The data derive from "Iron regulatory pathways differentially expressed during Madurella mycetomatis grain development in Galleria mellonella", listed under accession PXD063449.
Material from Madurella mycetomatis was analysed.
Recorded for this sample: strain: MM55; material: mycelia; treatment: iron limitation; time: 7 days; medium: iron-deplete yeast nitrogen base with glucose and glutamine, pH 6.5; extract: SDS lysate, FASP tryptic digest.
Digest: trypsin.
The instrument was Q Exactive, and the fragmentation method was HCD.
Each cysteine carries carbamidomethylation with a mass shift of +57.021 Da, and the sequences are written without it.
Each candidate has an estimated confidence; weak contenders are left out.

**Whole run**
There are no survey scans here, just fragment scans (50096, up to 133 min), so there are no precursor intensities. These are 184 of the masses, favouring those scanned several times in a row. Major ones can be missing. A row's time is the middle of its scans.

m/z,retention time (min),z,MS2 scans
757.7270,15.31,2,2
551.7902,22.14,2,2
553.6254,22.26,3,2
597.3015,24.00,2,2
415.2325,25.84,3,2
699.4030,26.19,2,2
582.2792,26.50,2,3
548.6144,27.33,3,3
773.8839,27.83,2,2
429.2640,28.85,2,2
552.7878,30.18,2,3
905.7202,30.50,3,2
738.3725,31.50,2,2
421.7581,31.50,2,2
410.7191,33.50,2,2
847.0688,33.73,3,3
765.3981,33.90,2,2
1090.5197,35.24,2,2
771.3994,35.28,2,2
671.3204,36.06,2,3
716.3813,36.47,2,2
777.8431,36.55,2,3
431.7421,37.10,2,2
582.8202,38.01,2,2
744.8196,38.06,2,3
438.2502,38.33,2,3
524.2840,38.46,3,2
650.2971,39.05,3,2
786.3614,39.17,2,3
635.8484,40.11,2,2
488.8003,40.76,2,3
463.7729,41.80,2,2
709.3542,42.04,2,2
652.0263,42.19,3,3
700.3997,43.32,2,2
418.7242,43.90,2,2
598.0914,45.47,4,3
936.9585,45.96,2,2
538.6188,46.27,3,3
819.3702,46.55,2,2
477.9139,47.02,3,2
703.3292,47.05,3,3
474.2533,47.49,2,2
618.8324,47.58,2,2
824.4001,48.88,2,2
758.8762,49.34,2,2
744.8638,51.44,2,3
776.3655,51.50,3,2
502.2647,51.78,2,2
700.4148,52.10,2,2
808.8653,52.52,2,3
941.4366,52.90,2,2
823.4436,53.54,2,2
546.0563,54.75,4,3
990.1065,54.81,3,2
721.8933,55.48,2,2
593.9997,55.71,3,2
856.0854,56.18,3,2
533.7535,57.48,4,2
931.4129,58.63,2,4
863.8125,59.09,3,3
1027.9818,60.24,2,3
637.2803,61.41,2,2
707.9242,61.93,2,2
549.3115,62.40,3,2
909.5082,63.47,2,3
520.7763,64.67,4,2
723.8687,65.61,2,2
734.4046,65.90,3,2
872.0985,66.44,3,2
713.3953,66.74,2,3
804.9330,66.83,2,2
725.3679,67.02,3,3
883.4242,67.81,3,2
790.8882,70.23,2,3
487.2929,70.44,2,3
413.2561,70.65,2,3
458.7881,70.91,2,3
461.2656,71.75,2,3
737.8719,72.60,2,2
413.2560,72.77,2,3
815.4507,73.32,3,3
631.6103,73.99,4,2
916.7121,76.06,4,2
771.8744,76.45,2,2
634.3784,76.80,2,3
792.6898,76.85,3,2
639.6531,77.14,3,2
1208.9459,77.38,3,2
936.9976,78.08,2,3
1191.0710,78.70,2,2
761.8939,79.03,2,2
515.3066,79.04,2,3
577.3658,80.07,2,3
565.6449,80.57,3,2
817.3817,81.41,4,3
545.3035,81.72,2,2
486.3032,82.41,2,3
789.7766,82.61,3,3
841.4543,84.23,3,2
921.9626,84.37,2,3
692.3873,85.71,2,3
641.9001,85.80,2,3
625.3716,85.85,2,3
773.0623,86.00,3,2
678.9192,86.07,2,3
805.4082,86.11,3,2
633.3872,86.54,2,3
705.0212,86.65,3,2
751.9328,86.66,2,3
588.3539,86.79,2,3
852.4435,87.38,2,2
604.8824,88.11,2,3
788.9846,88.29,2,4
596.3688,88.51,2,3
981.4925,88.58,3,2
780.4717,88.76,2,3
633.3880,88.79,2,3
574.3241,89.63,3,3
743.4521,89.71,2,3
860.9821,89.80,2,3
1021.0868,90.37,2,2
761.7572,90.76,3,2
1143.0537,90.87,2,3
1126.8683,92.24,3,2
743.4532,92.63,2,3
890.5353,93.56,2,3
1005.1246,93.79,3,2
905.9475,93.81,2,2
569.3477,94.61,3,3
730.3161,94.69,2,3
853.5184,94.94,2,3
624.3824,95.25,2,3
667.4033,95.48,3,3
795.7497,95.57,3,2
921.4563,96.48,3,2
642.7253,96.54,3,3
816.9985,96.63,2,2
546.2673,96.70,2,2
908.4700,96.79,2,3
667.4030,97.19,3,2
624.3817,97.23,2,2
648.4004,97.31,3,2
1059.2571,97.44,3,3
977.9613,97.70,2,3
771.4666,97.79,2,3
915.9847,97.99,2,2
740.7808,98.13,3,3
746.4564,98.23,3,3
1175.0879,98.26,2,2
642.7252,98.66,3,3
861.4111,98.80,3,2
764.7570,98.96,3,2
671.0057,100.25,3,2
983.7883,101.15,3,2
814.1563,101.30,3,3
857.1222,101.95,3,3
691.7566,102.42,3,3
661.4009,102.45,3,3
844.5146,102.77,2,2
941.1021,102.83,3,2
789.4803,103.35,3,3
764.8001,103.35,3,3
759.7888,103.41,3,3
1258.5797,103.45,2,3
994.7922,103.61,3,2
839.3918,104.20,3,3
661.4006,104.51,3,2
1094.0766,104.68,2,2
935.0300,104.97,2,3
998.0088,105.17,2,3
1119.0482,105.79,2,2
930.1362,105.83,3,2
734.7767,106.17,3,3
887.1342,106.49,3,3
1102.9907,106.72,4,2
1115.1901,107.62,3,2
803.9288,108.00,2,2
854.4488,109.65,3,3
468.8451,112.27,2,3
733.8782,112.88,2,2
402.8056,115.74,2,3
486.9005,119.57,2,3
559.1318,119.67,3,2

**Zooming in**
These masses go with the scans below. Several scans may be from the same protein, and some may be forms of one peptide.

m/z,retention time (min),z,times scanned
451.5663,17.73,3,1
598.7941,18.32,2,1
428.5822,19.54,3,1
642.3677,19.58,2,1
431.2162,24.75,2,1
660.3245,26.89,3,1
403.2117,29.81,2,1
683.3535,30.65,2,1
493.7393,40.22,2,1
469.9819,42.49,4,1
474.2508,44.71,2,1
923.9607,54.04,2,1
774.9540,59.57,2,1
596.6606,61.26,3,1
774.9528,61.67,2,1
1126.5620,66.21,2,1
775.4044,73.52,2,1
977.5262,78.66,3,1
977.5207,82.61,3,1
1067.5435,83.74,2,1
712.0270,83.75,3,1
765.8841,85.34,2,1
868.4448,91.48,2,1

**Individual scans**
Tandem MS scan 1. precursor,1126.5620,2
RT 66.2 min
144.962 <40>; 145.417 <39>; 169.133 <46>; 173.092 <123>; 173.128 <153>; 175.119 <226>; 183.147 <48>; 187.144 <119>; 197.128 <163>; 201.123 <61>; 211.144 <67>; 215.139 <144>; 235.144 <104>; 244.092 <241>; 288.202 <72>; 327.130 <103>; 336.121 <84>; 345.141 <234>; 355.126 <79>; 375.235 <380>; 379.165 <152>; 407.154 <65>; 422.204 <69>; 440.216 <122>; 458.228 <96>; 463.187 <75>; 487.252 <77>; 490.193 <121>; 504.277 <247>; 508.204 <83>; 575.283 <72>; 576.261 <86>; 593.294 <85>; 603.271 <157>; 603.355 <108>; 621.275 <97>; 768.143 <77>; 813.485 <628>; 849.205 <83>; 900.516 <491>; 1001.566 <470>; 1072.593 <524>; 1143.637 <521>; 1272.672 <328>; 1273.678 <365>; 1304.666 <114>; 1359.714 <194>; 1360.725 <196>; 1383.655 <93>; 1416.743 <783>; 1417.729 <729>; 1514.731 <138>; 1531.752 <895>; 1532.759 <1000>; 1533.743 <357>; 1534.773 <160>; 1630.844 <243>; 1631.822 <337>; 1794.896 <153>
Best candidate: LTAGDYVDGSEAATSPLVESLR selected as M+1 (prob. 99%)
Source protein: 2-methylcitrate dehydratase, mitochondrial (MMYC01_202071, A0A175WBA4)
Peak labels: 175.12 = y1; 288.20 = y2; 375.24 = y3; 504.28 = y4; 603.36 = y5; 813.49 = y7; 900.52 = y8; 1001.57 = y9; 1072.59 = y10; 1143.64 = y11; 1272.67 = y12; 1359.71 = y13; 1416.74 = y14; 1531.75 = y15; 1630.84 = y16; 215.14 = b2; 458.23 = b5; 487.25 = y4-NH3; 1514.73 = y15-NH3; 197.13 = b2-H2O; 440.22 = b5-H2O; 603.27 = b6-H2O; 187.14 = a2; 173.09 = int TA; 173.13 = int SL-CO; 183.15 = int PL-CO; 201.12 = int SL; 211.14 = int PL; 244.09 = int AGD; 336.12 = int GDY; 345.14 = int TAGD; 407.15 = int AGDY; 1273.68 = y12 isotope; 1360.73 = y13 isotope; 1532.76 = y15 isotope

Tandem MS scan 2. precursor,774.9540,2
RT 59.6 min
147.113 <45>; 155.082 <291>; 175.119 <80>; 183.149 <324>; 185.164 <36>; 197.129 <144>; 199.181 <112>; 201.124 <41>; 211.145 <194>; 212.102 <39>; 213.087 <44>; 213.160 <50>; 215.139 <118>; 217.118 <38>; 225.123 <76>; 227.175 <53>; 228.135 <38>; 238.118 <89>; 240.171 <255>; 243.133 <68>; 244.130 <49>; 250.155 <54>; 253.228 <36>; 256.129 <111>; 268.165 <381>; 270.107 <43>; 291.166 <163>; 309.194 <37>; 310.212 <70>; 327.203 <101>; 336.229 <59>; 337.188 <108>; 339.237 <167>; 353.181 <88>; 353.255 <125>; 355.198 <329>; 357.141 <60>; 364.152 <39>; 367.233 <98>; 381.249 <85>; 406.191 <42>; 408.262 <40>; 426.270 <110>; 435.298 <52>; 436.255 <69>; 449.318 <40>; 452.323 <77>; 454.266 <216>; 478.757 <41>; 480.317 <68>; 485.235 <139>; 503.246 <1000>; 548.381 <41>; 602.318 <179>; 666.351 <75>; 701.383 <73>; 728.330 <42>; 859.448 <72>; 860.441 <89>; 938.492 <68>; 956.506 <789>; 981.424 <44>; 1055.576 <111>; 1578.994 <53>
Best candidate: LLGPIVPGTVVPN(+0.98)GSK (prob. 99%)
Source protein: 2-methylcitrate dehydratase, mitochondrial (MMYC01_202071, A0A175WBA4)
Peak labels: 147.11 = y1; 291.17 = y3; 406.19 = y4; 503.25 = y5; 602.32 = y6; 701.38 = y7; 859.45 = y9; 956.51 = y10; 478.76 = y10^2+; 1055.58 = y11; 227.18 = b2; 381.25 = b4; 217.12 = y2-NH3; 485.24 = y5-H2O; 938.49 = y10-H2O; 199.18 = a2; 353.26 = a4; 238.12 = int PGT-H2O; 256.13 = int PGT; 268.17 = int LGP; 270.11 = int PN(+0.98)G; 310.21 = int PIV; 355.20 = int VPGT; 357.14 = int PN(+0.98)GS; 367.23 = int GPIV; 454.27 = int PGTVV

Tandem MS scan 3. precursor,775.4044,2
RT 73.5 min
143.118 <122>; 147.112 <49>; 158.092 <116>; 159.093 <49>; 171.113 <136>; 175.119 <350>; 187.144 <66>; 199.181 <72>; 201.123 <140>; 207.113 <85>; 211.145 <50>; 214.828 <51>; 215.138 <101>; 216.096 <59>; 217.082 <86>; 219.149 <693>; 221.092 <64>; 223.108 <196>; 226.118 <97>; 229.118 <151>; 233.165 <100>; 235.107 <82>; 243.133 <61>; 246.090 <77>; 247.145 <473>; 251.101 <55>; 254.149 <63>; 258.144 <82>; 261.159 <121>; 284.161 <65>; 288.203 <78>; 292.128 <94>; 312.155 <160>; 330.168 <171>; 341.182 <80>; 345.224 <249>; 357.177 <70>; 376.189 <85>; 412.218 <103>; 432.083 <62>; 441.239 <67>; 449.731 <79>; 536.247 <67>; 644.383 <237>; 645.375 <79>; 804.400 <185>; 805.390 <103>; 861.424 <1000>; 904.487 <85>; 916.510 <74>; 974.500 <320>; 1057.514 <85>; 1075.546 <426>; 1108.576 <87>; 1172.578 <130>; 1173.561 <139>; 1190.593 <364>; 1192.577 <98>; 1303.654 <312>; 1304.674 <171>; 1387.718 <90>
Best candidate: VFLDTLGCGLEGLR (prob. 99%)
Source protein: 2-methylcitrate dehydratase, mitochondrial (MMYC01_202071, A0A175WBA4)
Peak labels: 175.12 = y1; 288.20 = y2; 345.22 = y3; 644.38 = y6; 804.40 = y7; 861.42 = y8; 974.50 = y9; 1075.55 = y10; 1190.59 = y11; 1303.65 = y12; 247.15 = b2; 158.09 = y1-NH3; 1172.58 = y11-H2O; 1173.56 = y11-NH3; 219.15 = a2; 143.12 = int LG-CO; 171.11 = int LG; 187.14 = int TL-CO; 201.12 = int LD-CO; 215.14 = int TL; 217.08 = int DT; 229.12 = int LD; 233.17 = int FL-CO; 243.13 = int LE; 261.16 = int FL; 312.16 = int LDT-H2O; 330.17 = int LDT; 357.18 = int GLEG; 376.19 = int FLD

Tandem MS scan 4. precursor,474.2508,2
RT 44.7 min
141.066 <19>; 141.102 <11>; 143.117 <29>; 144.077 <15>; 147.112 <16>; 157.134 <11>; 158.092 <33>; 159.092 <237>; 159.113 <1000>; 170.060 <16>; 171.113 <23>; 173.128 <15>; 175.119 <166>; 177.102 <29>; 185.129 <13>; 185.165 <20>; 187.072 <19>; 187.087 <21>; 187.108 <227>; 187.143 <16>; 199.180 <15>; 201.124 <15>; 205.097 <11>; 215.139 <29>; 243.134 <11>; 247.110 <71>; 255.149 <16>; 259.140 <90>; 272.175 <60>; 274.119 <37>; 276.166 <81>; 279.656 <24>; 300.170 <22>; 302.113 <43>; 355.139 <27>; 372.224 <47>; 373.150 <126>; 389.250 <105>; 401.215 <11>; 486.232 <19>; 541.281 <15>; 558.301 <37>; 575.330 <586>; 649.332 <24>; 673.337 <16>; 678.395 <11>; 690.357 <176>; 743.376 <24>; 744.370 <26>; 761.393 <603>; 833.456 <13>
Best candidate: SVADWITR (prob. 99%)
Source protein: 2-methylcitrate dehydratase, mitochondrial (MMYC01_202071, A0A175WBA4)
Peak labels: 175.12 = y1; 276.17 = y2; 389.25 = y3; 575.33 = y4; 690.36 = y5; 761.39 = y6; 187.11 = b2; 158.09 = y1-NH3; 259.14 = y2-NH3; 372.22 = y3-NH3; 558.30 = y4-NH3; 279.66 = y4-NH3^2+; 743.38 = y6-H2O; 744.37 = y6-NH3; 159.11 = a2; 143.12 = int VA-CO; 171.11 = int VA; 187.07 = int AD; 187.14 = int IT-CO; 215.14 = int IT; 272.18 = int WI-CO; 274.12 = int DW-CO; 300.17 = int WI; 302.11 = int DW; 373.15 = int ADW; 401.22 = int WIT; 486.23 = int ADWI; 159.09 = W immonium

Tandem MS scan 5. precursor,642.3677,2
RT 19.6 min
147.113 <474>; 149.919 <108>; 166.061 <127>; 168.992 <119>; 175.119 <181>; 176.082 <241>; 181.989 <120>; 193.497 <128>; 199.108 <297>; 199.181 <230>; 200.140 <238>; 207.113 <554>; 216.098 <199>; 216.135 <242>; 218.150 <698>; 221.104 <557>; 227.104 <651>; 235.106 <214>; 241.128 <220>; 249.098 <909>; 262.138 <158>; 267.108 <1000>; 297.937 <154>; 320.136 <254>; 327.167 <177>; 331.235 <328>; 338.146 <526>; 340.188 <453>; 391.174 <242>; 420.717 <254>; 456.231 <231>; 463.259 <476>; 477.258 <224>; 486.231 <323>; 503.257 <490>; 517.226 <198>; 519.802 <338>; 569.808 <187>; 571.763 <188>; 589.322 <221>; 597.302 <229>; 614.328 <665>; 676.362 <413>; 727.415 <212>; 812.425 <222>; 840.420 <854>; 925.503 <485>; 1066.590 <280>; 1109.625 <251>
Best candidate: REEAKPEILAK (prob. 99%)
Source protein: 2-methylcitrate dehydratase, mitochondrial (MMYC01_202071, A0A175WBA4)
Peak labels: 147.11 = y1; 218.15 = y2; 331.24 = y3; 486.23 = b4; 614.33 = b5; 840.42 = b7; 420.72 = b7^2+; 477.26 = b8^2+; 1066.59 = b9; 200.14 = y2-H2O; 1109.63 = y10-H2O; 597.30 = b5-NH3; 812.43 = a7; 340.19 = int PEI

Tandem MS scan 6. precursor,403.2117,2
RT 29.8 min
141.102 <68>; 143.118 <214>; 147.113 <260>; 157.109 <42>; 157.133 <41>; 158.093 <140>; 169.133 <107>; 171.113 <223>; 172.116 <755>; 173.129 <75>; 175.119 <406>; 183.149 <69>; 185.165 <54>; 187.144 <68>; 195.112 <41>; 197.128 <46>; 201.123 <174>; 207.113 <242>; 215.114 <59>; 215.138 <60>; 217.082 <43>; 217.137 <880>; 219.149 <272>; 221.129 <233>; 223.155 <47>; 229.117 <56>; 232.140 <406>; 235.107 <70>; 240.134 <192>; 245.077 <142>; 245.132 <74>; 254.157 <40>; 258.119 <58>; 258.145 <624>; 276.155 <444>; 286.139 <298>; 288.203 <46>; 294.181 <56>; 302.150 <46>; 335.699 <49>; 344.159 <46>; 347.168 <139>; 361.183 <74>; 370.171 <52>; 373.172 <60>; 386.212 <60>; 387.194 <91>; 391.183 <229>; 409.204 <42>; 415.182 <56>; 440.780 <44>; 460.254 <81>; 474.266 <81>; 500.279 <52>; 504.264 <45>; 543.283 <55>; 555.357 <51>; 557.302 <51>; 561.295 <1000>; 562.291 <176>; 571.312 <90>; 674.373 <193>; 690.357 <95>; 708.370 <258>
Best candidate: MLGLDEK (prob. 90%)
Source protein: 2-methylcitrate dehydratase, mitochondrial (MMYC01_202071, A0A175WBA4)
Peak labels: 147.11 = y1; 276.16 = y2; 391.18 = y3; 504.26 = y4; 561.30 = y5; 674.37 = y6; 245.13 = b2; 302.15 = b3; 258.15 = y2-H2O; 373.17 = y3-H2O; 543.28 = y5-H2O; 217.14 = a2; 286.14 = int GLD; 415.18 = int GLDE

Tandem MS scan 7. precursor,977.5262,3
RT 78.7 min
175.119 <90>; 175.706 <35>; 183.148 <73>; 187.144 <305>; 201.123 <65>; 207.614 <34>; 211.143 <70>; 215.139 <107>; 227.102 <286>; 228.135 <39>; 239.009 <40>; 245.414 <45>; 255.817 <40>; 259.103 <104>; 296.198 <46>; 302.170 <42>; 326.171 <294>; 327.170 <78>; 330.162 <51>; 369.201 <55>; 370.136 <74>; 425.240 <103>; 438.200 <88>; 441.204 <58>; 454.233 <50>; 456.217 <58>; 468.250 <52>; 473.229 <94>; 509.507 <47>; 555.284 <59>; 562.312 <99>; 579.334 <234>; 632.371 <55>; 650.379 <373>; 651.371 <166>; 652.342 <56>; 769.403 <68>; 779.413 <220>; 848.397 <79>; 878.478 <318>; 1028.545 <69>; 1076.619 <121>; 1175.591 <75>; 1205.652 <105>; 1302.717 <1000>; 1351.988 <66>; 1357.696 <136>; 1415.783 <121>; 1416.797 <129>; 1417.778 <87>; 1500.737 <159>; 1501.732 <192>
Best candidate: TISNGLTVELNDGTVLPEVVVEAPLGHR selected as M+1 (prob. 98%)
Source protein: 2-methylcitrate dehydratase, mitochondrial (MMYC01_202071, A0A175WBA4)
Peak labels: 175.12 = y1; 369.20 = y3; 579.33 = y5; 650.38 = y6; 779.41 = y7; 878.48 = y8; 1076.62 = y10; 1205.65 = y11; 1302.72 = y12; 1415.78 = y13; 215.14 = b2; 302.17 = b3; 473.23 = b5; 1028.55 = b10; 562.31 = y5-NH3; 456.22 = b5-NH3; 769.40 = b8-NH3; 187.14 = a2; 183.15 = int LP-CO; 201.12 = int IS; 211.14 = int LP; 227.10 = int PE; 228.14 = int LN; 259.10 = int SNG; 326.17 = int PEV; 330.16 = int TVE; 425.24 = int PEVV; 1416.80 = y13 isotope

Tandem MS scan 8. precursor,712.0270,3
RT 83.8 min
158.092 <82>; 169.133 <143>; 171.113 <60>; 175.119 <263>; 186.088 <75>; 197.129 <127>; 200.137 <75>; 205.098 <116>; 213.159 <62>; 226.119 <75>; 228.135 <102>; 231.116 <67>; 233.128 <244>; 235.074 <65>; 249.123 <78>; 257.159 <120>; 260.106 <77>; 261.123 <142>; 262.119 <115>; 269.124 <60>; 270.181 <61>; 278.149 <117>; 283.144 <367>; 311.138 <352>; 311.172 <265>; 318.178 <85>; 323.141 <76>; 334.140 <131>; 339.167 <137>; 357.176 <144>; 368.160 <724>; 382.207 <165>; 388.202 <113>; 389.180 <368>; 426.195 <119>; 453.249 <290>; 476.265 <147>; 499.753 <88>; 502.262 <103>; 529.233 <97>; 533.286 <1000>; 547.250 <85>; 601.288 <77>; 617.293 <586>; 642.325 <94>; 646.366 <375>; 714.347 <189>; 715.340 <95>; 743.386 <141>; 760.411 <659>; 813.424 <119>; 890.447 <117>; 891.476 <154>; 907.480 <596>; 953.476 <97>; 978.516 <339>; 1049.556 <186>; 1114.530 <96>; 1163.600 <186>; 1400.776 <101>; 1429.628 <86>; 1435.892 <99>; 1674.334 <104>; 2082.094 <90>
Best candidate: GTPYQLDPVNAAFNIGAMVR (prob. 99%)
Source protein: 2-methylcitrate dehydratase, mitochondrial (MMYC01_202071, A0A175WBA4)
Peak labels: 175.12 = y1; 476.27 = y4; 533.29 = y5; 646.37 = y6; 760.41 = y7; 907.48 = y8; 978.52 = y9; 1049.56 = y10; 1163.60 = y11; 547.25 = b5; 158.09 = y1-NH3; 257.16 = y2-NH3; 388.20 = y3-NH3; 743.39 = y7-NH3; 890.45 = y8-NH3; 642.33 = b6-H2O; 953.48 = b9-H2O; 228.14 = a3; 169.13 = int PV-CO; 171.11 = int IG; 186.09 = int NA; 197.13 = int PV; 231.12 = int MV; 233.13 = int PY-CO; 260.11 = int GAM; 261.12 = int PY; 262.12 = int FN; 311.17 = int PVN; 357.18 = int QLD; 382.21 = int PVNA; 389.18 = int PYQ; 426.20 = int DPVN; 502.26 = int PYQL; 617.29 = int PYQLD; 714.35 = int PYQLDP

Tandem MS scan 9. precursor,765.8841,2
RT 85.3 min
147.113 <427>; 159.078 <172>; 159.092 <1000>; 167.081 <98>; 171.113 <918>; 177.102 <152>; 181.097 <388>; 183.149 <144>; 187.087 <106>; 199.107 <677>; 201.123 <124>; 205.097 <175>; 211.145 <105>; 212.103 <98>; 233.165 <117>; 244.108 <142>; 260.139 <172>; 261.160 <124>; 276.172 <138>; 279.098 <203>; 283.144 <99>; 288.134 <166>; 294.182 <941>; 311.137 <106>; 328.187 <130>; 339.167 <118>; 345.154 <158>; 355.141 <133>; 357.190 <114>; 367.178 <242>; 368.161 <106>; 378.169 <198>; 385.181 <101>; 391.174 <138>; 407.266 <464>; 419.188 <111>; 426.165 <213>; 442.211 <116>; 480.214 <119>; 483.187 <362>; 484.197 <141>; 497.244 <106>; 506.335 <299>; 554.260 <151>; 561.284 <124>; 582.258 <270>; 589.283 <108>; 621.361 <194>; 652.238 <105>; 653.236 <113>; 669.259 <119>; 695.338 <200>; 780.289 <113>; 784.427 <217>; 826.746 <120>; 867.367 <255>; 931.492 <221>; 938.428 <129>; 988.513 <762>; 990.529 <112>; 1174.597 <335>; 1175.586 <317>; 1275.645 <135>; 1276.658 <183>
Best candidate: SAPTWGFYDVLFK (prob. 99%)
Source protein: 2-methylcitrate dehydratase, mitochondrial (MMYC01_202071, A0A175WBA4)
Peak labels: 147.11 = y1; 294.18 = y2; 407.27 = y3; 506.34 = y4; 621.36 = y5; 784.43 = y6; 931.49 = y7; 988.51 = y8; 1174.60 = y9; 1275.65 = y10; 159.08 = b2; 276.17 = y2-H2O; 339.17 = b4-H2O; 328.19 = int DVL; 345.15 = int TWG; 368.16 = int GFY; 378.17 = int YDV; 426.17 = int FYD; 442.21 = int PTWG; 483.19 = int GFYD; 159.09 = W immonium; 1276.66 = y10 isotope

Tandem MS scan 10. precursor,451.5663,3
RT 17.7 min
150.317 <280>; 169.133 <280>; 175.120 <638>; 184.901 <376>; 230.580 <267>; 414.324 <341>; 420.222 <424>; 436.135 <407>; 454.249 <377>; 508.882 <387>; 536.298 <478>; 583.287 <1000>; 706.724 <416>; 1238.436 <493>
Best candidate: RHLEPHYSASR (prob. 90%)
Source protein: 2-methylcitrate dehydratase, mitochondrial (MMYC01_202071, A0A175WBA4)
Peak labels: 175.12 = y1; 420.22 = y4; 583.29 = y5; 536.30 = b4

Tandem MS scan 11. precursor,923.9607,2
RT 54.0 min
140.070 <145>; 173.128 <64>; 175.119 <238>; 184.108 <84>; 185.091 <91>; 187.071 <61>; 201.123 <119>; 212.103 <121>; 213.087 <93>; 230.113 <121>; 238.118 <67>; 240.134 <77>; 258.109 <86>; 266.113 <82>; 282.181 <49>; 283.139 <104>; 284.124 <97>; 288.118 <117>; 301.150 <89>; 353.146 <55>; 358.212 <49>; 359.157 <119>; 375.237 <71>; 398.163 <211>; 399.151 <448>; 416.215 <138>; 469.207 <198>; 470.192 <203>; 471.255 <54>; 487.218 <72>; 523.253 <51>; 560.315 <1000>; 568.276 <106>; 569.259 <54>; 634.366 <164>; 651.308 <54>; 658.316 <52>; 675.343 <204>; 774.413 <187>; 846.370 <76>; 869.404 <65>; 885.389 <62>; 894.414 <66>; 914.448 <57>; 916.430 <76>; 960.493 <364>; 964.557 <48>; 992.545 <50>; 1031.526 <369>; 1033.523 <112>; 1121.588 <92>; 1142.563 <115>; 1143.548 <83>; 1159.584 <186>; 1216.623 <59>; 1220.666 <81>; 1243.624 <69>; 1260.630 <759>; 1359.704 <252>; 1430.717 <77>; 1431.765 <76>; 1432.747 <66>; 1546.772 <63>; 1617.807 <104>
Best candidate: QTADAVTQAWVDGQSLR selected as M+1 (prob. 99%)
Source protein: 2-methylcitrate dehydratase, mitochondrial (MMYC01_202071, A0A175WBA4)
Peak labels: 175.12 = y1; 375.24 = y3; 560.32 = y5; 675.34 = y6; 774.41 = y7; 960.49 = y8; 1031.53 = y9; 1159.58 = y10; 1260.63 = y11; 1359.70 = y12; 230.11 = b2; 301.15 = b3; 487.22 = b5; 358.21 = y3-NH3; 658.32 = y6-NH3; 1142.56 = y10-NH3; 212.10 = b2-H2O; 213.09 = b2-NH3; 283.14 = b3-H2O; 284.12 = b3-NH3; 398.16 = b4-H2O; 399.15 = b4-NH3; 469.21 = b5-H2O; 470.19 = b5-NH3; 568.28 = b6-H2O; 569.26 = b6-NH3; 869.40 = b9-NH3; 914.45 = precursor-H2O^2+; 173.13 = int VT-CO; 187.07 = int AD; 201.12 = int VT; 258.11 = int ADA; 288.12 = int TAD; 359.16 = int TADA

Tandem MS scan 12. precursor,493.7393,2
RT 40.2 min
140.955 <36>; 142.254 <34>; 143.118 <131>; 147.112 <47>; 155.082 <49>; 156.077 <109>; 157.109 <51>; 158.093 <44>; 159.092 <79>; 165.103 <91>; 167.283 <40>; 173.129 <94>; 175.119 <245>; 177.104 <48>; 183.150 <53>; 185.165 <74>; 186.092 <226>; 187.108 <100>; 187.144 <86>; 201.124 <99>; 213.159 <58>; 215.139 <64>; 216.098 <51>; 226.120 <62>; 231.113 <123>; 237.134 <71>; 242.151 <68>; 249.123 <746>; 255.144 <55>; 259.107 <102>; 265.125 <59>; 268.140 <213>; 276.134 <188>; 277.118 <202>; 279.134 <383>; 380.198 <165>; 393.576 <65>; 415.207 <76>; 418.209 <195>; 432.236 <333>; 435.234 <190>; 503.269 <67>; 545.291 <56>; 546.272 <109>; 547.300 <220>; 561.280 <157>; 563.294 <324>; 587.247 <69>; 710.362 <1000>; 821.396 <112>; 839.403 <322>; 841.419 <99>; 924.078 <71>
Best candidate: FEFQRPY (prob. 99%)
Source protein: 2-methylcitrate dehydratase, mitochondrial (MMYC01_202071, A0A175WBA4)
Peak labels: 279.13 = y2; 435.23 = y3; 563.29 = y4; 710.36 = y5; 839.40 = y6; 277.12 = b2; 418.21 = y3-NH3; 546.27 = y4-NH3; 821.40 = y6-H2O; 259.11 = b2-H2O; 249.12 = a2; 276.13 = int FQ; 432.24 = int FQR; 561.28 = int EFQR

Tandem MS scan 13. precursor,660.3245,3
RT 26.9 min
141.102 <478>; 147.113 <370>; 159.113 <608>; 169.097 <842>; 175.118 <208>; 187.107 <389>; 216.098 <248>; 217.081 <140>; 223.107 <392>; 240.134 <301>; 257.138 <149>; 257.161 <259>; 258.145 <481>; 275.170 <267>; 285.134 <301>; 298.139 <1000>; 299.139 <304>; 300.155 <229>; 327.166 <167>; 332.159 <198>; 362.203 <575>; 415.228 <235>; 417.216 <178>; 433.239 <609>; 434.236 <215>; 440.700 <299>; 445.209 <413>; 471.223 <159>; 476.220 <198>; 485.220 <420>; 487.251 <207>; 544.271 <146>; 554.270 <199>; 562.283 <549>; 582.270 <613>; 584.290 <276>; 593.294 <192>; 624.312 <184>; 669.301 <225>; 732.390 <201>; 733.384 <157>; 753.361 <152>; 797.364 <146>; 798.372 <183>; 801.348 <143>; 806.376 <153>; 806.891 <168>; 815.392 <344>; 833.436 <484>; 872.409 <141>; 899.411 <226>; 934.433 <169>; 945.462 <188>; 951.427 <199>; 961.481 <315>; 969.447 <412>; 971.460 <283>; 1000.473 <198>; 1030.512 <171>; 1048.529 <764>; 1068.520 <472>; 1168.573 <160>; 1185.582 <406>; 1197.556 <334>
Best candidate: VSYPAEFHSQTAVEASQK (prob. 99%)
Source protein: 2-methylcitrate dehydratase, mitochondrial (MMYC01_202071, A0A175WBA4)
Peak labels: 147.11 = y1; 275.17 = y2; 362.20 = y3; 433.24 = y4; 562.28 = y5; 732.39 = y7; 833.44 = y8; 417.22 = y8^2+; 961.48 = y9; 1048.53 = y10; 1185.58 = y11; 593.29 = y11^2+; 815.39 = y15^2+; 187.11 = b2; 257.16 = y2-H2O; 258.15 = y2-NH3; 415.23 = y4-H2O; 544.27 = y5-H2O; 1030.51 = y10-H2O; 1168.57 = y11-NH3; 584.29 = y11-H2O^2+; 806.89 = y15-NH3^2+; 169.10 = b2-H2O; 332.16 = b3-H2O; 159.11 = a2; 216.10 = int SQ; 257.14 = int FH-CO; 285.13 = int FH; 298.14 = int PAE; 300.16 = int AVE; 445.21 = int PAEF; 669.30 = int PAEFHS

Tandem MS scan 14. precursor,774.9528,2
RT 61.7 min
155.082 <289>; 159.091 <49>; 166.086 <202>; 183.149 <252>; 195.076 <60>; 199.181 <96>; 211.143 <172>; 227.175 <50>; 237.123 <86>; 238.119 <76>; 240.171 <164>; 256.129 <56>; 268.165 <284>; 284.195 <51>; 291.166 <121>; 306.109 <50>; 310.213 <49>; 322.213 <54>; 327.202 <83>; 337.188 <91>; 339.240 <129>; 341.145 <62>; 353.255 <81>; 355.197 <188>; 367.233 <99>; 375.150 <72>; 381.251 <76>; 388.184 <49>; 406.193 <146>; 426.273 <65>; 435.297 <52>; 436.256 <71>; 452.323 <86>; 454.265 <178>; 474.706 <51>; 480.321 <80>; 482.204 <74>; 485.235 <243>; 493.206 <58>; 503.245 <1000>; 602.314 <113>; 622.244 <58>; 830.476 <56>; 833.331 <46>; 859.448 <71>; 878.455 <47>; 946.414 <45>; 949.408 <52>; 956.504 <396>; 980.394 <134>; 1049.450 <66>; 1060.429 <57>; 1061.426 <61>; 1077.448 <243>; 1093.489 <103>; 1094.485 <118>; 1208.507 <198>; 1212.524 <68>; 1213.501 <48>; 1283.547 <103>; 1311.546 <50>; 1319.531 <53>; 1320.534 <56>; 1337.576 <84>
The same precursor as scan 2, but 2 min later. Shared peaks include scan 2's b2, b4, y3, y4, y5, y6, y9 and y10.
Best candidate: LLGPIVPGTVVPN(+0.98)GSK (prob. 98%)
Source protein: 2-methylcitrate dehydratase, mitochondrial (MMYC01_202071, A0A175WBA4)
Peak labels: 291.17 = y3; 406.19 = y4; 503.25 = y5; 602.31 = y6; 859.45 = y9; 956.50 = y10; 227.18 = b2; 284.20 = b3; 381.25 = b4; 388.18 = y4-H2O; 485.24 = y5-H2O; 199.18 = a2; 353.26 = a4; 238.12 = int PGT-H2O; 256.13 = int PGT; 268.17 = int LGP; 310.21 = int PIV; 355.20 = int VPGT; 367.23 = int GPIV; 454.27 = int PGTVV

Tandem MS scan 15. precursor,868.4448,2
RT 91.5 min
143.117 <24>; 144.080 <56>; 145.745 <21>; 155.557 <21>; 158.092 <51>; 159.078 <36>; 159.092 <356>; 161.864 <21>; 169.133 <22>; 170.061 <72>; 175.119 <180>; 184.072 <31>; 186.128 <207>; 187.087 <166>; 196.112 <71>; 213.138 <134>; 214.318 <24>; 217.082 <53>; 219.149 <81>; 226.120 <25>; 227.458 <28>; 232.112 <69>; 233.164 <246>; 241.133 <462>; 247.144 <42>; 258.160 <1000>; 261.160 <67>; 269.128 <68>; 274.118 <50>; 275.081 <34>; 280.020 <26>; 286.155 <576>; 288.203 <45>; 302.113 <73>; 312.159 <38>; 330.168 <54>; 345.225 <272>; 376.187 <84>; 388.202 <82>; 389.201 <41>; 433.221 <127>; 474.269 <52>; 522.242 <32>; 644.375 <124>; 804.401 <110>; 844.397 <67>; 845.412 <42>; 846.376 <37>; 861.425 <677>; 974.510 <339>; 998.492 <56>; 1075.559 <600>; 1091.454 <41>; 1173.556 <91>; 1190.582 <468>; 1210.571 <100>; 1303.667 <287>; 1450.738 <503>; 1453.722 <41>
Compared with scan 3, this peptide measures about 186.08 Da heavier. The peaks in common include that scan's y3, y6, y7, y8, y9, y10, y11 and y12. Moved by the same mass: that scan's b2 to 433.22 (b3 here).
Best candidate: WVFLDTLGCGLEGLR (prob. 99%)
Source protein: 2-methylcitrate dehydratase, mitochondrial (MMYC01_202071, A0A175WBA4)
Peak labels: 175.12 = y1; 288.20 = y2; 345.23 = y3; 474.27 = y4; 644.38 = y6; 804.40 = y7; 861.43 = y8; 974.51 = y9; 1075.56 = y10; 1190.58 = y11; 1303.67 = y12; 1450.74 = y13; 286.16 = b2; 433.22 = b3; 158.09 = y1-NH3; 844.40 = y8-NH3; 1173.56 = y11-NH3; 258.16 = a2; 217.08 = int DT; 219.15 = int VF-CO; 233.16 = int FL-CO; 247.14 = int VF; 261.16 = int FL; 275.08 = int GCG; 330.17 = int LDT; 376.19 = int FLD; 159.09 = W immonium

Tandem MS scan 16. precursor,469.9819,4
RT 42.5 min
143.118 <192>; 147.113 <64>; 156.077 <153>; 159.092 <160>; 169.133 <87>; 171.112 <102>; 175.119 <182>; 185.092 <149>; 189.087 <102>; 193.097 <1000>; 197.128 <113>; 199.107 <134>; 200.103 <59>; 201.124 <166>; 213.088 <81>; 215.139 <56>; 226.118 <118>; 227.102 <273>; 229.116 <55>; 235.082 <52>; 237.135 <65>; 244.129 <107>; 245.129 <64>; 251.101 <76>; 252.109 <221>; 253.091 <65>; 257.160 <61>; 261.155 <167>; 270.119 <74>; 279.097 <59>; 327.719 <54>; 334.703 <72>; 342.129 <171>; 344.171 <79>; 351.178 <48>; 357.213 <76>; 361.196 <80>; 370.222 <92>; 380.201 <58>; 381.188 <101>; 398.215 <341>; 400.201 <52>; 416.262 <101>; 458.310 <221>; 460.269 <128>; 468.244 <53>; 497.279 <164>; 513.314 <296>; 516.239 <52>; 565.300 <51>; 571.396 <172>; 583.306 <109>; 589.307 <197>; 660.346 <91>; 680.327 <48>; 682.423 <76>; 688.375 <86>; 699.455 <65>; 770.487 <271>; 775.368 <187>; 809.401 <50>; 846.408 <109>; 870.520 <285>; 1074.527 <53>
Best candidate: GYDPEIKDIADYVHNK (prob. 99%)
Source protein: 2-methylcitrate dehydratase, mitochondrial (MMYC01_202071, A0A175WBA4)
Peak labels: 147.11 = y1; 261.16 = y2; 398.22 = y3; 497.28 = y4; 660.35 = y5; 775.37 = y6; 846.41 = y7; 1074.53 = y9; 244.13 = y2-NH3; 380.20 = y3-H2O; 381.19 = y3-NH3; 193.10 = a2; 342.13 = int DPE; 351.18 = int VHN; 357.21 = int IKD; 583.31 = int PEIKD

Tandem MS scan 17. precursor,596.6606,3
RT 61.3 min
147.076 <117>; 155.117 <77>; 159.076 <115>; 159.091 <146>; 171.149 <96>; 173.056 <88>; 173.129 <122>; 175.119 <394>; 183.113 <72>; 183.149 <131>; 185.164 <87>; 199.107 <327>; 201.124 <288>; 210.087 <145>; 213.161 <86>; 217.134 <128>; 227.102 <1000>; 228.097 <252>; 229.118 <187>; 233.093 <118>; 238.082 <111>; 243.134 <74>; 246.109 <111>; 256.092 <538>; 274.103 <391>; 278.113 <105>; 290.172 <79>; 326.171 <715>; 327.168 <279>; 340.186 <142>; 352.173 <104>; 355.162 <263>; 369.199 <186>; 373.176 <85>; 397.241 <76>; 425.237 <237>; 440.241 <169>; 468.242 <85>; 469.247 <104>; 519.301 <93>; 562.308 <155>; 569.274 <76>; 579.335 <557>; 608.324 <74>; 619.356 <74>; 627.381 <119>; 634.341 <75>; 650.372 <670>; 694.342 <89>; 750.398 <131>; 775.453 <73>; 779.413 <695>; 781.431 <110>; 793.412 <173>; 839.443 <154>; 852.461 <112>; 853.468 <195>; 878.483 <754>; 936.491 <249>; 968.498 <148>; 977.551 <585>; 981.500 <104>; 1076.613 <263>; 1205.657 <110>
Best candidate: DGTVLPEVVVEAPLGHR (prob. 99%)
Source protein: 2-methylcitrate dehydratase, mitochondrial (MMYC01_202071, A0A175WBA4)
Peak labels: 175.12 = y1; 369.20 = y3; 579.34 = y5; 290.17 = y5^2+; 650.37 = y6; 779.41 = y7; 878.48 = y8; 977.55 = y9; 1076.61 = y10; 1205.66 = y11; 173.06 = b2; 274.10 = b3; 352.17 = y3-NH3; 562.31 = y5-NH3; 256.09 = b3-H2O; 355.16 = b4-H2O; 468.24 = b5-H2O; 694.34 = b7-H2O; 793.41 = b8-H2O; 246.11 = a3; 159.08 = int GT; 173.13 = int TV-CO; 183.11 = int TV-H2O; 185.16 = int VL-CO; 199.11 = int PE-CO; 201.12 = int TV; 213.16 = int VL; 227.10 = int PE; 229.12 = int EV; 326.17 = int PEV; 340.19 = int LPE; 425.24 = int PEVV

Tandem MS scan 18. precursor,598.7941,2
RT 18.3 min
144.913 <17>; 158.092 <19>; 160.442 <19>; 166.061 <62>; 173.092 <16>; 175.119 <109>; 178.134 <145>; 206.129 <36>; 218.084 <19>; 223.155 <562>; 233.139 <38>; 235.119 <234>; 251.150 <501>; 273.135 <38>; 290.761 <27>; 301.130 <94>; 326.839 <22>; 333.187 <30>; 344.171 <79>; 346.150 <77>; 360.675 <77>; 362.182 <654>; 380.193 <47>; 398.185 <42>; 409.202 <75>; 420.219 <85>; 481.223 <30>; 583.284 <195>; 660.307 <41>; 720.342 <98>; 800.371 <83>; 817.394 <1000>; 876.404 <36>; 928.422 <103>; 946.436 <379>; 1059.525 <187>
Against scan 10, this peptide measures about 156.10 Da lighter. The peaks in common include that scan's y1, y4 and y5. Moved by the same mass: scan 10's b4 to 380.19 (b3 here).
Best candidate: HLEPHYSASR (prob. 99%)
Source protein: 2-methylcitrate dehydratase, mitochondrial (MMYC01_202071, A0A175WBA4)
Peak labels: 175.12 = y1; 333.19 = y3; 420.22 = y4; 583.28 = y5; 720.34 = y6; 360.68 = y6^2+; 817.39 = y7; 409.20 = y7^2+; 946.44 = y8; 1059.53 = y9; 251.15 = b2; 380.19 = b3; 158.09 = y1-NH3; 800.37 = y7-NH3; 928.42 = y8-H2O; 233.14 = b2-H2O; 362.18 = b3-H2O; 223.16 = a2; 235.12 = int PH; 273.14 = int HY-CO; 301.13 = int HY; 398.19 = int PHY

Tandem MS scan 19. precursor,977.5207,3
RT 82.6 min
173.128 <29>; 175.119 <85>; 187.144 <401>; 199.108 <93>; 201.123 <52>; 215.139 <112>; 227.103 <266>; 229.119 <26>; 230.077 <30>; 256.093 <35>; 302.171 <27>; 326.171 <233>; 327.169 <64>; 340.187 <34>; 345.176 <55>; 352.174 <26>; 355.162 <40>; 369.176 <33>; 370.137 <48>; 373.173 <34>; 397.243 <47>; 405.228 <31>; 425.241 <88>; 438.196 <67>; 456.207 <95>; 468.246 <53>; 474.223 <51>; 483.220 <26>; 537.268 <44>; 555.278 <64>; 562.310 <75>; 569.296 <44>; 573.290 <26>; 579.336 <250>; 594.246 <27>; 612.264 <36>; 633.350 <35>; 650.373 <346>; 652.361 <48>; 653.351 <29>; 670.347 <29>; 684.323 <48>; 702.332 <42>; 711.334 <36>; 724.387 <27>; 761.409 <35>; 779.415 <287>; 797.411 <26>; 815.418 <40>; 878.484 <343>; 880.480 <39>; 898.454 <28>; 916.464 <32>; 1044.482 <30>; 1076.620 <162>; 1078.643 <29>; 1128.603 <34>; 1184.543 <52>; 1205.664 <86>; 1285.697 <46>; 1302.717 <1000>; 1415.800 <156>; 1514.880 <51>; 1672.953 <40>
Relative to scan 17, the neutral mass is about 1142.58 Da heavier. Shared peaks include scan 17's y1, y5, y6, y7, y8, y10 and y11.
Best candidate: TISN(+0.98)GLTVELNDGTVLPEVVVEAPLGHR (prob. 95%)
Source protein: 2-methylcitrate dehydratase, mitochondrial (MMYC01_202071, A0A175WBA4)
Peak labels: 175.12 = y1; 579.34 = y5; 650.37 = y6; 779.42 = y7; 878.48 = y8; 1076.62 = y10; 1205.66 = y11; 1302.72 = y12; 1415.80 = y13; 1514.88 = y14; 1672.95 = y16; 215.14 = b2; 302.17 = b3; 474.22 = b5; 916.46 = b9; 352.17 = y3-NH3; 562.31 = y5-NH3; 633.35 = y6-NH3; 761.41 = y7-H2O; 1285.70 = y12-NH3; 456.21 = b5-H2O; 569.30 = b6-H2O; 670.35 = b7-H2O; 898.45 = b9-H2O; 187.14 = a2; 173.13 = int IS-CO; 199.11 = int PE-CO; 201.12 = int IS; 227.10 = int PE; 229.12 = int VE; 230.08 = int ND; 326.17 = int PEV; 340.19 = int LPE; 373.17 = int ISN(+0.98)G; 425.24 = int PEVV; 653.35 = int PEVVVE

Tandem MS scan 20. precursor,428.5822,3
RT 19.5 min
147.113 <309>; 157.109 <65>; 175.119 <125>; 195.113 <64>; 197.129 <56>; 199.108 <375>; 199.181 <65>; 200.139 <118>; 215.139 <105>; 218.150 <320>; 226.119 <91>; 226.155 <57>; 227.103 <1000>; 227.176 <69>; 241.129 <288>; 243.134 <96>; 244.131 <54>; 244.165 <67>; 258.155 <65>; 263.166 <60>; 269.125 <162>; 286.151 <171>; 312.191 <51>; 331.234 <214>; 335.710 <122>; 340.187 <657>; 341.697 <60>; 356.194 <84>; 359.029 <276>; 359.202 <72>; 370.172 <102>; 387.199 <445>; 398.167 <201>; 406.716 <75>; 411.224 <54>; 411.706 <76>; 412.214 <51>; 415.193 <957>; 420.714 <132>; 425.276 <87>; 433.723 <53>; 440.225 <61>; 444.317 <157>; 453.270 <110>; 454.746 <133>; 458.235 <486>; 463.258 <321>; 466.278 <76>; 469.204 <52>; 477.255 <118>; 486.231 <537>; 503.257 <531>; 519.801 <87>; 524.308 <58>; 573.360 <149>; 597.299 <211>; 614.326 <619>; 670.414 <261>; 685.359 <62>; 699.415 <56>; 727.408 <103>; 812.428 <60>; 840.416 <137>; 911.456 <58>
The same neutral mass as scan 5, in a different charge state and at about the same time. Recurring here: that scan's b4, b5, b7, b7^2+, b8^2+, y1, y2 and y3.
Best candidate: REEAKPEILAK (prob. 99%)
Source protein: 2-methylcitrate dehydratase, mitochondrial (MMYC01_202071, A0A175WBA4)
Peak labels: 147.11 = y1; 218.15 = y2; 331.23 = y3; 444.32 = y4; 573.36 = y5; 670.41 = y6; 335.71 = y6^2+; 286.15 = b2; 415.19 = b3; 486.23 = b4; 614.33 = b5; 356.19 = b6^2+; 840.42 = b7; 420.71 = b7^2+; 477.26 = b8^2+; 200.14 = y2-H2O; 269.13 = b2-NH3; 398.17 = b3-NH3; 469.20 = b4-NH3; 597.30 = b5-NH3; 411.71 = b7-H2O^2+; 258.16 = a2; 387.20 = a3; 458.24 = a4; 812.43 = a7; 199.11 = int PE-CO; 199.18 = int IL-CO; 215.14 = int EI-CO; 226.16 = int KP; 227.10 = int PE; 227.18 = int IL; 243.13 = int EI; 340.19 = int PEI; 453.27 = int PEIL; 524.31 = int PEILA

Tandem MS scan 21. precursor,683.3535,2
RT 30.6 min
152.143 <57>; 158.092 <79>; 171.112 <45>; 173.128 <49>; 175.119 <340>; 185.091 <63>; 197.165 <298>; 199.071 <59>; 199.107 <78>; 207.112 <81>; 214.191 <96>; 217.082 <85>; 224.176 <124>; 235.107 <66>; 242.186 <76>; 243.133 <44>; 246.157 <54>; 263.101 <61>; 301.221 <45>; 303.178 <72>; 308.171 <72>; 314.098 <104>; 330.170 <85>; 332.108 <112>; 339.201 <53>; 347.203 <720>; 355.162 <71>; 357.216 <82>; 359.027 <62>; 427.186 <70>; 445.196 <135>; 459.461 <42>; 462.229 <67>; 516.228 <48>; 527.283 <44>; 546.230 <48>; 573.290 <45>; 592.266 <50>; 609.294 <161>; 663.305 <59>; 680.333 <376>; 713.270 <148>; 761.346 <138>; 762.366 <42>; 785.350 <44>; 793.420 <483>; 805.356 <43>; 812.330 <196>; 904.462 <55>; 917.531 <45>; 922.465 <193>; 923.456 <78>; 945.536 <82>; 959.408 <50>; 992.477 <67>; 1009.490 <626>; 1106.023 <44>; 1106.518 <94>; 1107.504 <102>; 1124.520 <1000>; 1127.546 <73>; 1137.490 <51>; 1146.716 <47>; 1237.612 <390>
Best candidate: KIDSELAFDTAR (prob. 99%)
Source protein: 2-methylcitrate dehydratase, mitochondrial (MMYC01_202071, A0A175WBA4)
Peak labels: 175.12 = y1; 246.16 = y2; 347.20 = y3; 462.23 = y4; 609.29 = y5; 680.33 = y6; 793.42 = y7; 922.47 = y8; 1009.49 = y9; 1124.52 = y10; 1237.61 = y11; 242.19 = b2; 357.22 = b3; 573.29 = b5; 904.46 = b8; 158.09 = y1-NH3; 445.20 = y4-NH3; 592.27 = y5-NH3; 663.31 = y6-NH3; 992.48 = y9-NH3; 1106.52 = y10-H2O; 1107.50 = y10-NH3; 224.18 = b2-H2O; 339.20 = b3-H2O; 214.19 = a2; 199.07 = int SE-H2O; 217.08 = int SE; 235.11 = int FD-CO; 243.13 = int EL; 263.10 = int FD; 314.10 = int DSE-H2O; 332.11 = int DSE

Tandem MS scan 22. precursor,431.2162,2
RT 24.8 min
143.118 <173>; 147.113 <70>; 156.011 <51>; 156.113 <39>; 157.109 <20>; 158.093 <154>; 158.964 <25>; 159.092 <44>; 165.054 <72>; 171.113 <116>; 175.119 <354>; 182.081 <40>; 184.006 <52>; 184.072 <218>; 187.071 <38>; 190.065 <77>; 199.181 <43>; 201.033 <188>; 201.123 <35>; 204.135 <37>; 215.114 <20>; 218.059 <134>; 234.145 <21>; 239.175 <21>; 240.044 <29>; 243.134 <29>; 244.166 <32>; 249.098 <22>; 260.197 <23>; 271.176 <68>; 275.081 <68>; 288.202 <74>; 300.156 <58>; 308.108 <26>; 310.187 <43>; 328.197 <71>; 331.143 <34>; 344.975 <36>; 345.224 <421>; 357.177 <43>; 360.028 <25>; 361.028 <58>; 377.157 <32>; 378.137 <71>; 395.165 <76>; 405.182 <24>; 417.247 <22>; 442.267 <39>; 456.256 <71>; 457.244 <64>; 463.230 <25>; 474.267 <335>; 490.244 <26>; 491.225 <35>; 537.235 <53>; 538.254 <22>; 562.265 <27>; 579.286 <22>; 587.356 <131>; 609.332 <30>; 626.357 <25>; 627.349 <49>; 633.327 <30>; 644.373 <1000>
Relative to scan 3, this peptide measures about 688.38 Da lighter. Shared peaks include that scan's y1, y2, y3 and y6.
Best candidate: GCGLEGLR (prob. 99%)
Source protein: 2-methylcitrate dehydratase, mitochondrial (MMYC01_202071, A0A175WBA4)
Peak labels: 175.12 = y1; 288.20 = y2; 345.22 = y3; 474.27 = y4; 587.36 = y5; 644.37 = y6; 218.06 = b2; 275.08 = b3; 157.11 = y1-H2O; 158.09 = y1-NH3; 271.18 = y2-NH3; 328.20 = y3-NH3; 456.26 = y4-H2O; 457.24 = y4-NH3; 626.36 = y6-H2O; 627.35 = y6-NH3; 190.07 = a2; 143.12 = int GL-CO; 171.11 = int GL; 187.07 = int EG; 243.13 = int LE; 300.16 = int GLE; 331.14 = int CGL; 357.18 = int GLEG

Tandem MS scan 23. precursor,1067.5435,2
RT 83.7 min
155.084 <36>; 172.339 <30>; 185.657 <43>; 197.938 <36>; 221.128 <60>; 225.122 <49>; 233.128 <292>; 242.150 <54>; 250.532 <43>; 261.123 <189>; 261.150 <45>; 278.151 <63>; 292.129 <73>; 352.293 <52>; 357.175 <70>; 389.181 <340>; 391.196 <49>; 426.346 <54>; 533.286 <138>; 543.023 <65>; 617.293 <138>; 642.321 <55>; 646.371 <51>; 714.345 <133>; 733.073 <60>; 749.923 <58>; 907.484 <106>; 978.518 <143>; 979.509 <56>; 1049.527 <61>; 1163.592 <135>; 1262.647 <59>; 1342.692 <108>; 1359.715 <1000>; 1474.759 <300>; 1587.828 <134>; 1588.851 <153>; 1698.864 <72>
Same neutral mass as scan 8, in a different charge state and at about the same time. The peaks in common include scan 8's y5, y6, y8, y9 and y11.
Best candidate: GTPYQLDPVNAAFNIGAMVR (prob. 90%)
Source protein: 2-methylcitrate dehydratase, mitochondrial (MMYC01_202071, A0A175WBA4)
Peak labels: 533.29 = y5; 646.37 = y6; 907.48 = y8; 978.52 = y9; 1163.59 = y11; 1262.65 = y12; 1359.72 = y13; 1474.76 = y14; 1587.83 = y15; 1342.69 = y13-NH3; 1698.86 = y16-NH3; 979.51 = y18-H2O^2+; 642.32 = b6-H2O; 233.13 = int PY-CO; 242.15 = int QL; 261.12 = int PY; 292.13 = int YQ; 357.18 = int QLD; 389.18 = int PYQ; 617.29 = int PYQLD; 714.35 = int PYQLDP

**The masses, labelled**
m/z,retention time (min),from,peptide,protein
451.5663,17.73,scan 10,RHLEPHYSASR,"2-methylcitrate dehydratase, mitochondrial (A0A175WBA4)"
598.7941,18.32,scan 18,HLEPHYSASR,"2-methylcitrate dehydratase, mitochondrial (A0A175WBA4)"
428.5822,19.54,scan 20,REEAKPEILAK,"2-methylcitrate dehydratase, mitochondrial (A0A175WBA4)"
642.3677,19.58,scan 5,REEAKPEILAK,"2-methylcitrate dehydratase, mitochondrial (A0A175WBA4)"
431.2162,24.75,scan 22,GCGLEGLR,"2-methylcitrate dehydratase, mitochondrial (A0A175WBA4)"
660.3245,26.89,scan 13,VSYPAEFHSQTAVEASQK,"2-methylcitrate dehydratase, mitochondrial (A0A175WBA4)"
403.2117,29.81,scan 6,MLGLDEK,"2-methylcitrate dehydratase, mitochondrial (A0A175WBA4)"
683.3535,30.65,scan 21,KIDSELAFDTAR,"2-methylcitrate dehydratase, mitochondrial (A0A175WBA4)"
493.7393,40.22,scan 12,FEFQRPY,"2-methylcitrate dehydratase, mitochondrial (A0A175WBA4)"
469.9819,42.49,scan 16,GYDPEIKDIADYVHNK,"2-methylcitrate dehydratase, mitochondrial (A0A175WBA4)"
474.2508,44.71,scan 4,SVADWITR,"2-methylcitrate dehydratase, mitochondrial (A0A175WBA4)"
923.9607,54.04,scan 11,QTADAVTQAWVDGQSLR selected as M+1,"2-methylcitrate dehydratase, mitochondrial (A0A175WBA4)"
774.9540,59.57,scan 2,LLGPIVPGTVVPN(+0.98)GSK,"2-methylcitrate dehydratase, mitochondrial (A0A175WBA4)"
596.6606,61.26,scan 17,DGTVLPEVVVEAPLGHR,"2-methylcitrate dehydratase, mitochondrial (A0A175WBA4)"
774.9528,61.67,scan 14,LLGPIVPGTVVPN(+0.98)GSK,"2-methylcitrate dehydratase, mitochondrial (A0A175WBA4)"
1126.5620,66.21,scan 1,LTAGDYVDGSEAATSPLVESLR selected as M+1,"2-methylcitrate dehydratase, mitochondrial (A0A175WBA4)"
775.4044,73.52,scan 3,VFLDTLGCGLEGLR,"2-methylcitrate dehydratase, mitochondrial (A0A175WBA4)"
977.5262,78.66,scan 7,TISNGLTVELNDGTVLPEVVVEAPLGHR selected as M+1,"2-methylcitrate dehydratase, mitochondrial (A0A175WBA4)"
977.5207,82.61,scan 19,TISN(+0.98)GLTVELNDGTVLPEVVVEAPLGHR,"2-methylcitrate dehydratase, mitochondrial (A0A175WBA4)"
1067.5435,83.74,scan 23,GTPYQLDPVNAAFNIGAMVR,"2-methylcitrate dehydratase, mitochondrial (A0A175WBA4)"
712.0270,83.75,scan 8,GTPYQLDPVNAAFNIGAMVR,"2-methylcitrate dehydratase, mitochondrial (A0A175WBA4)"
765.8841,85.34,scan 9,SAPTWGFYDVLFK,"2-methylcitrate dehydratase, mitochondrial (A0A175WBA4)"
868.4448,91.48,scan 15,WVFLDTLGCGLEGLR,"2-methylcitrate dehydratase, mitochondrial (A0A175WBA4)"

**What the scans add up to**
- Scans 1, 2, 3, 4, 5, 6, 7, 8, 9, 10, 11, 12, 13, 14, 15, 16, 17, 18, 19, 20, 21, 22 and 23: 19 peptides of 2-methylcitrate dehydratase, mitochondrial (MMYC01_202071, A0A175WBA4). These scans cover residues 73-115, 122-137, 140-159, 184-191, 252-275, 317-329, 333-339, 351-368, 428-449, 471-498, 501-511 and 514-524 of its 559 residues.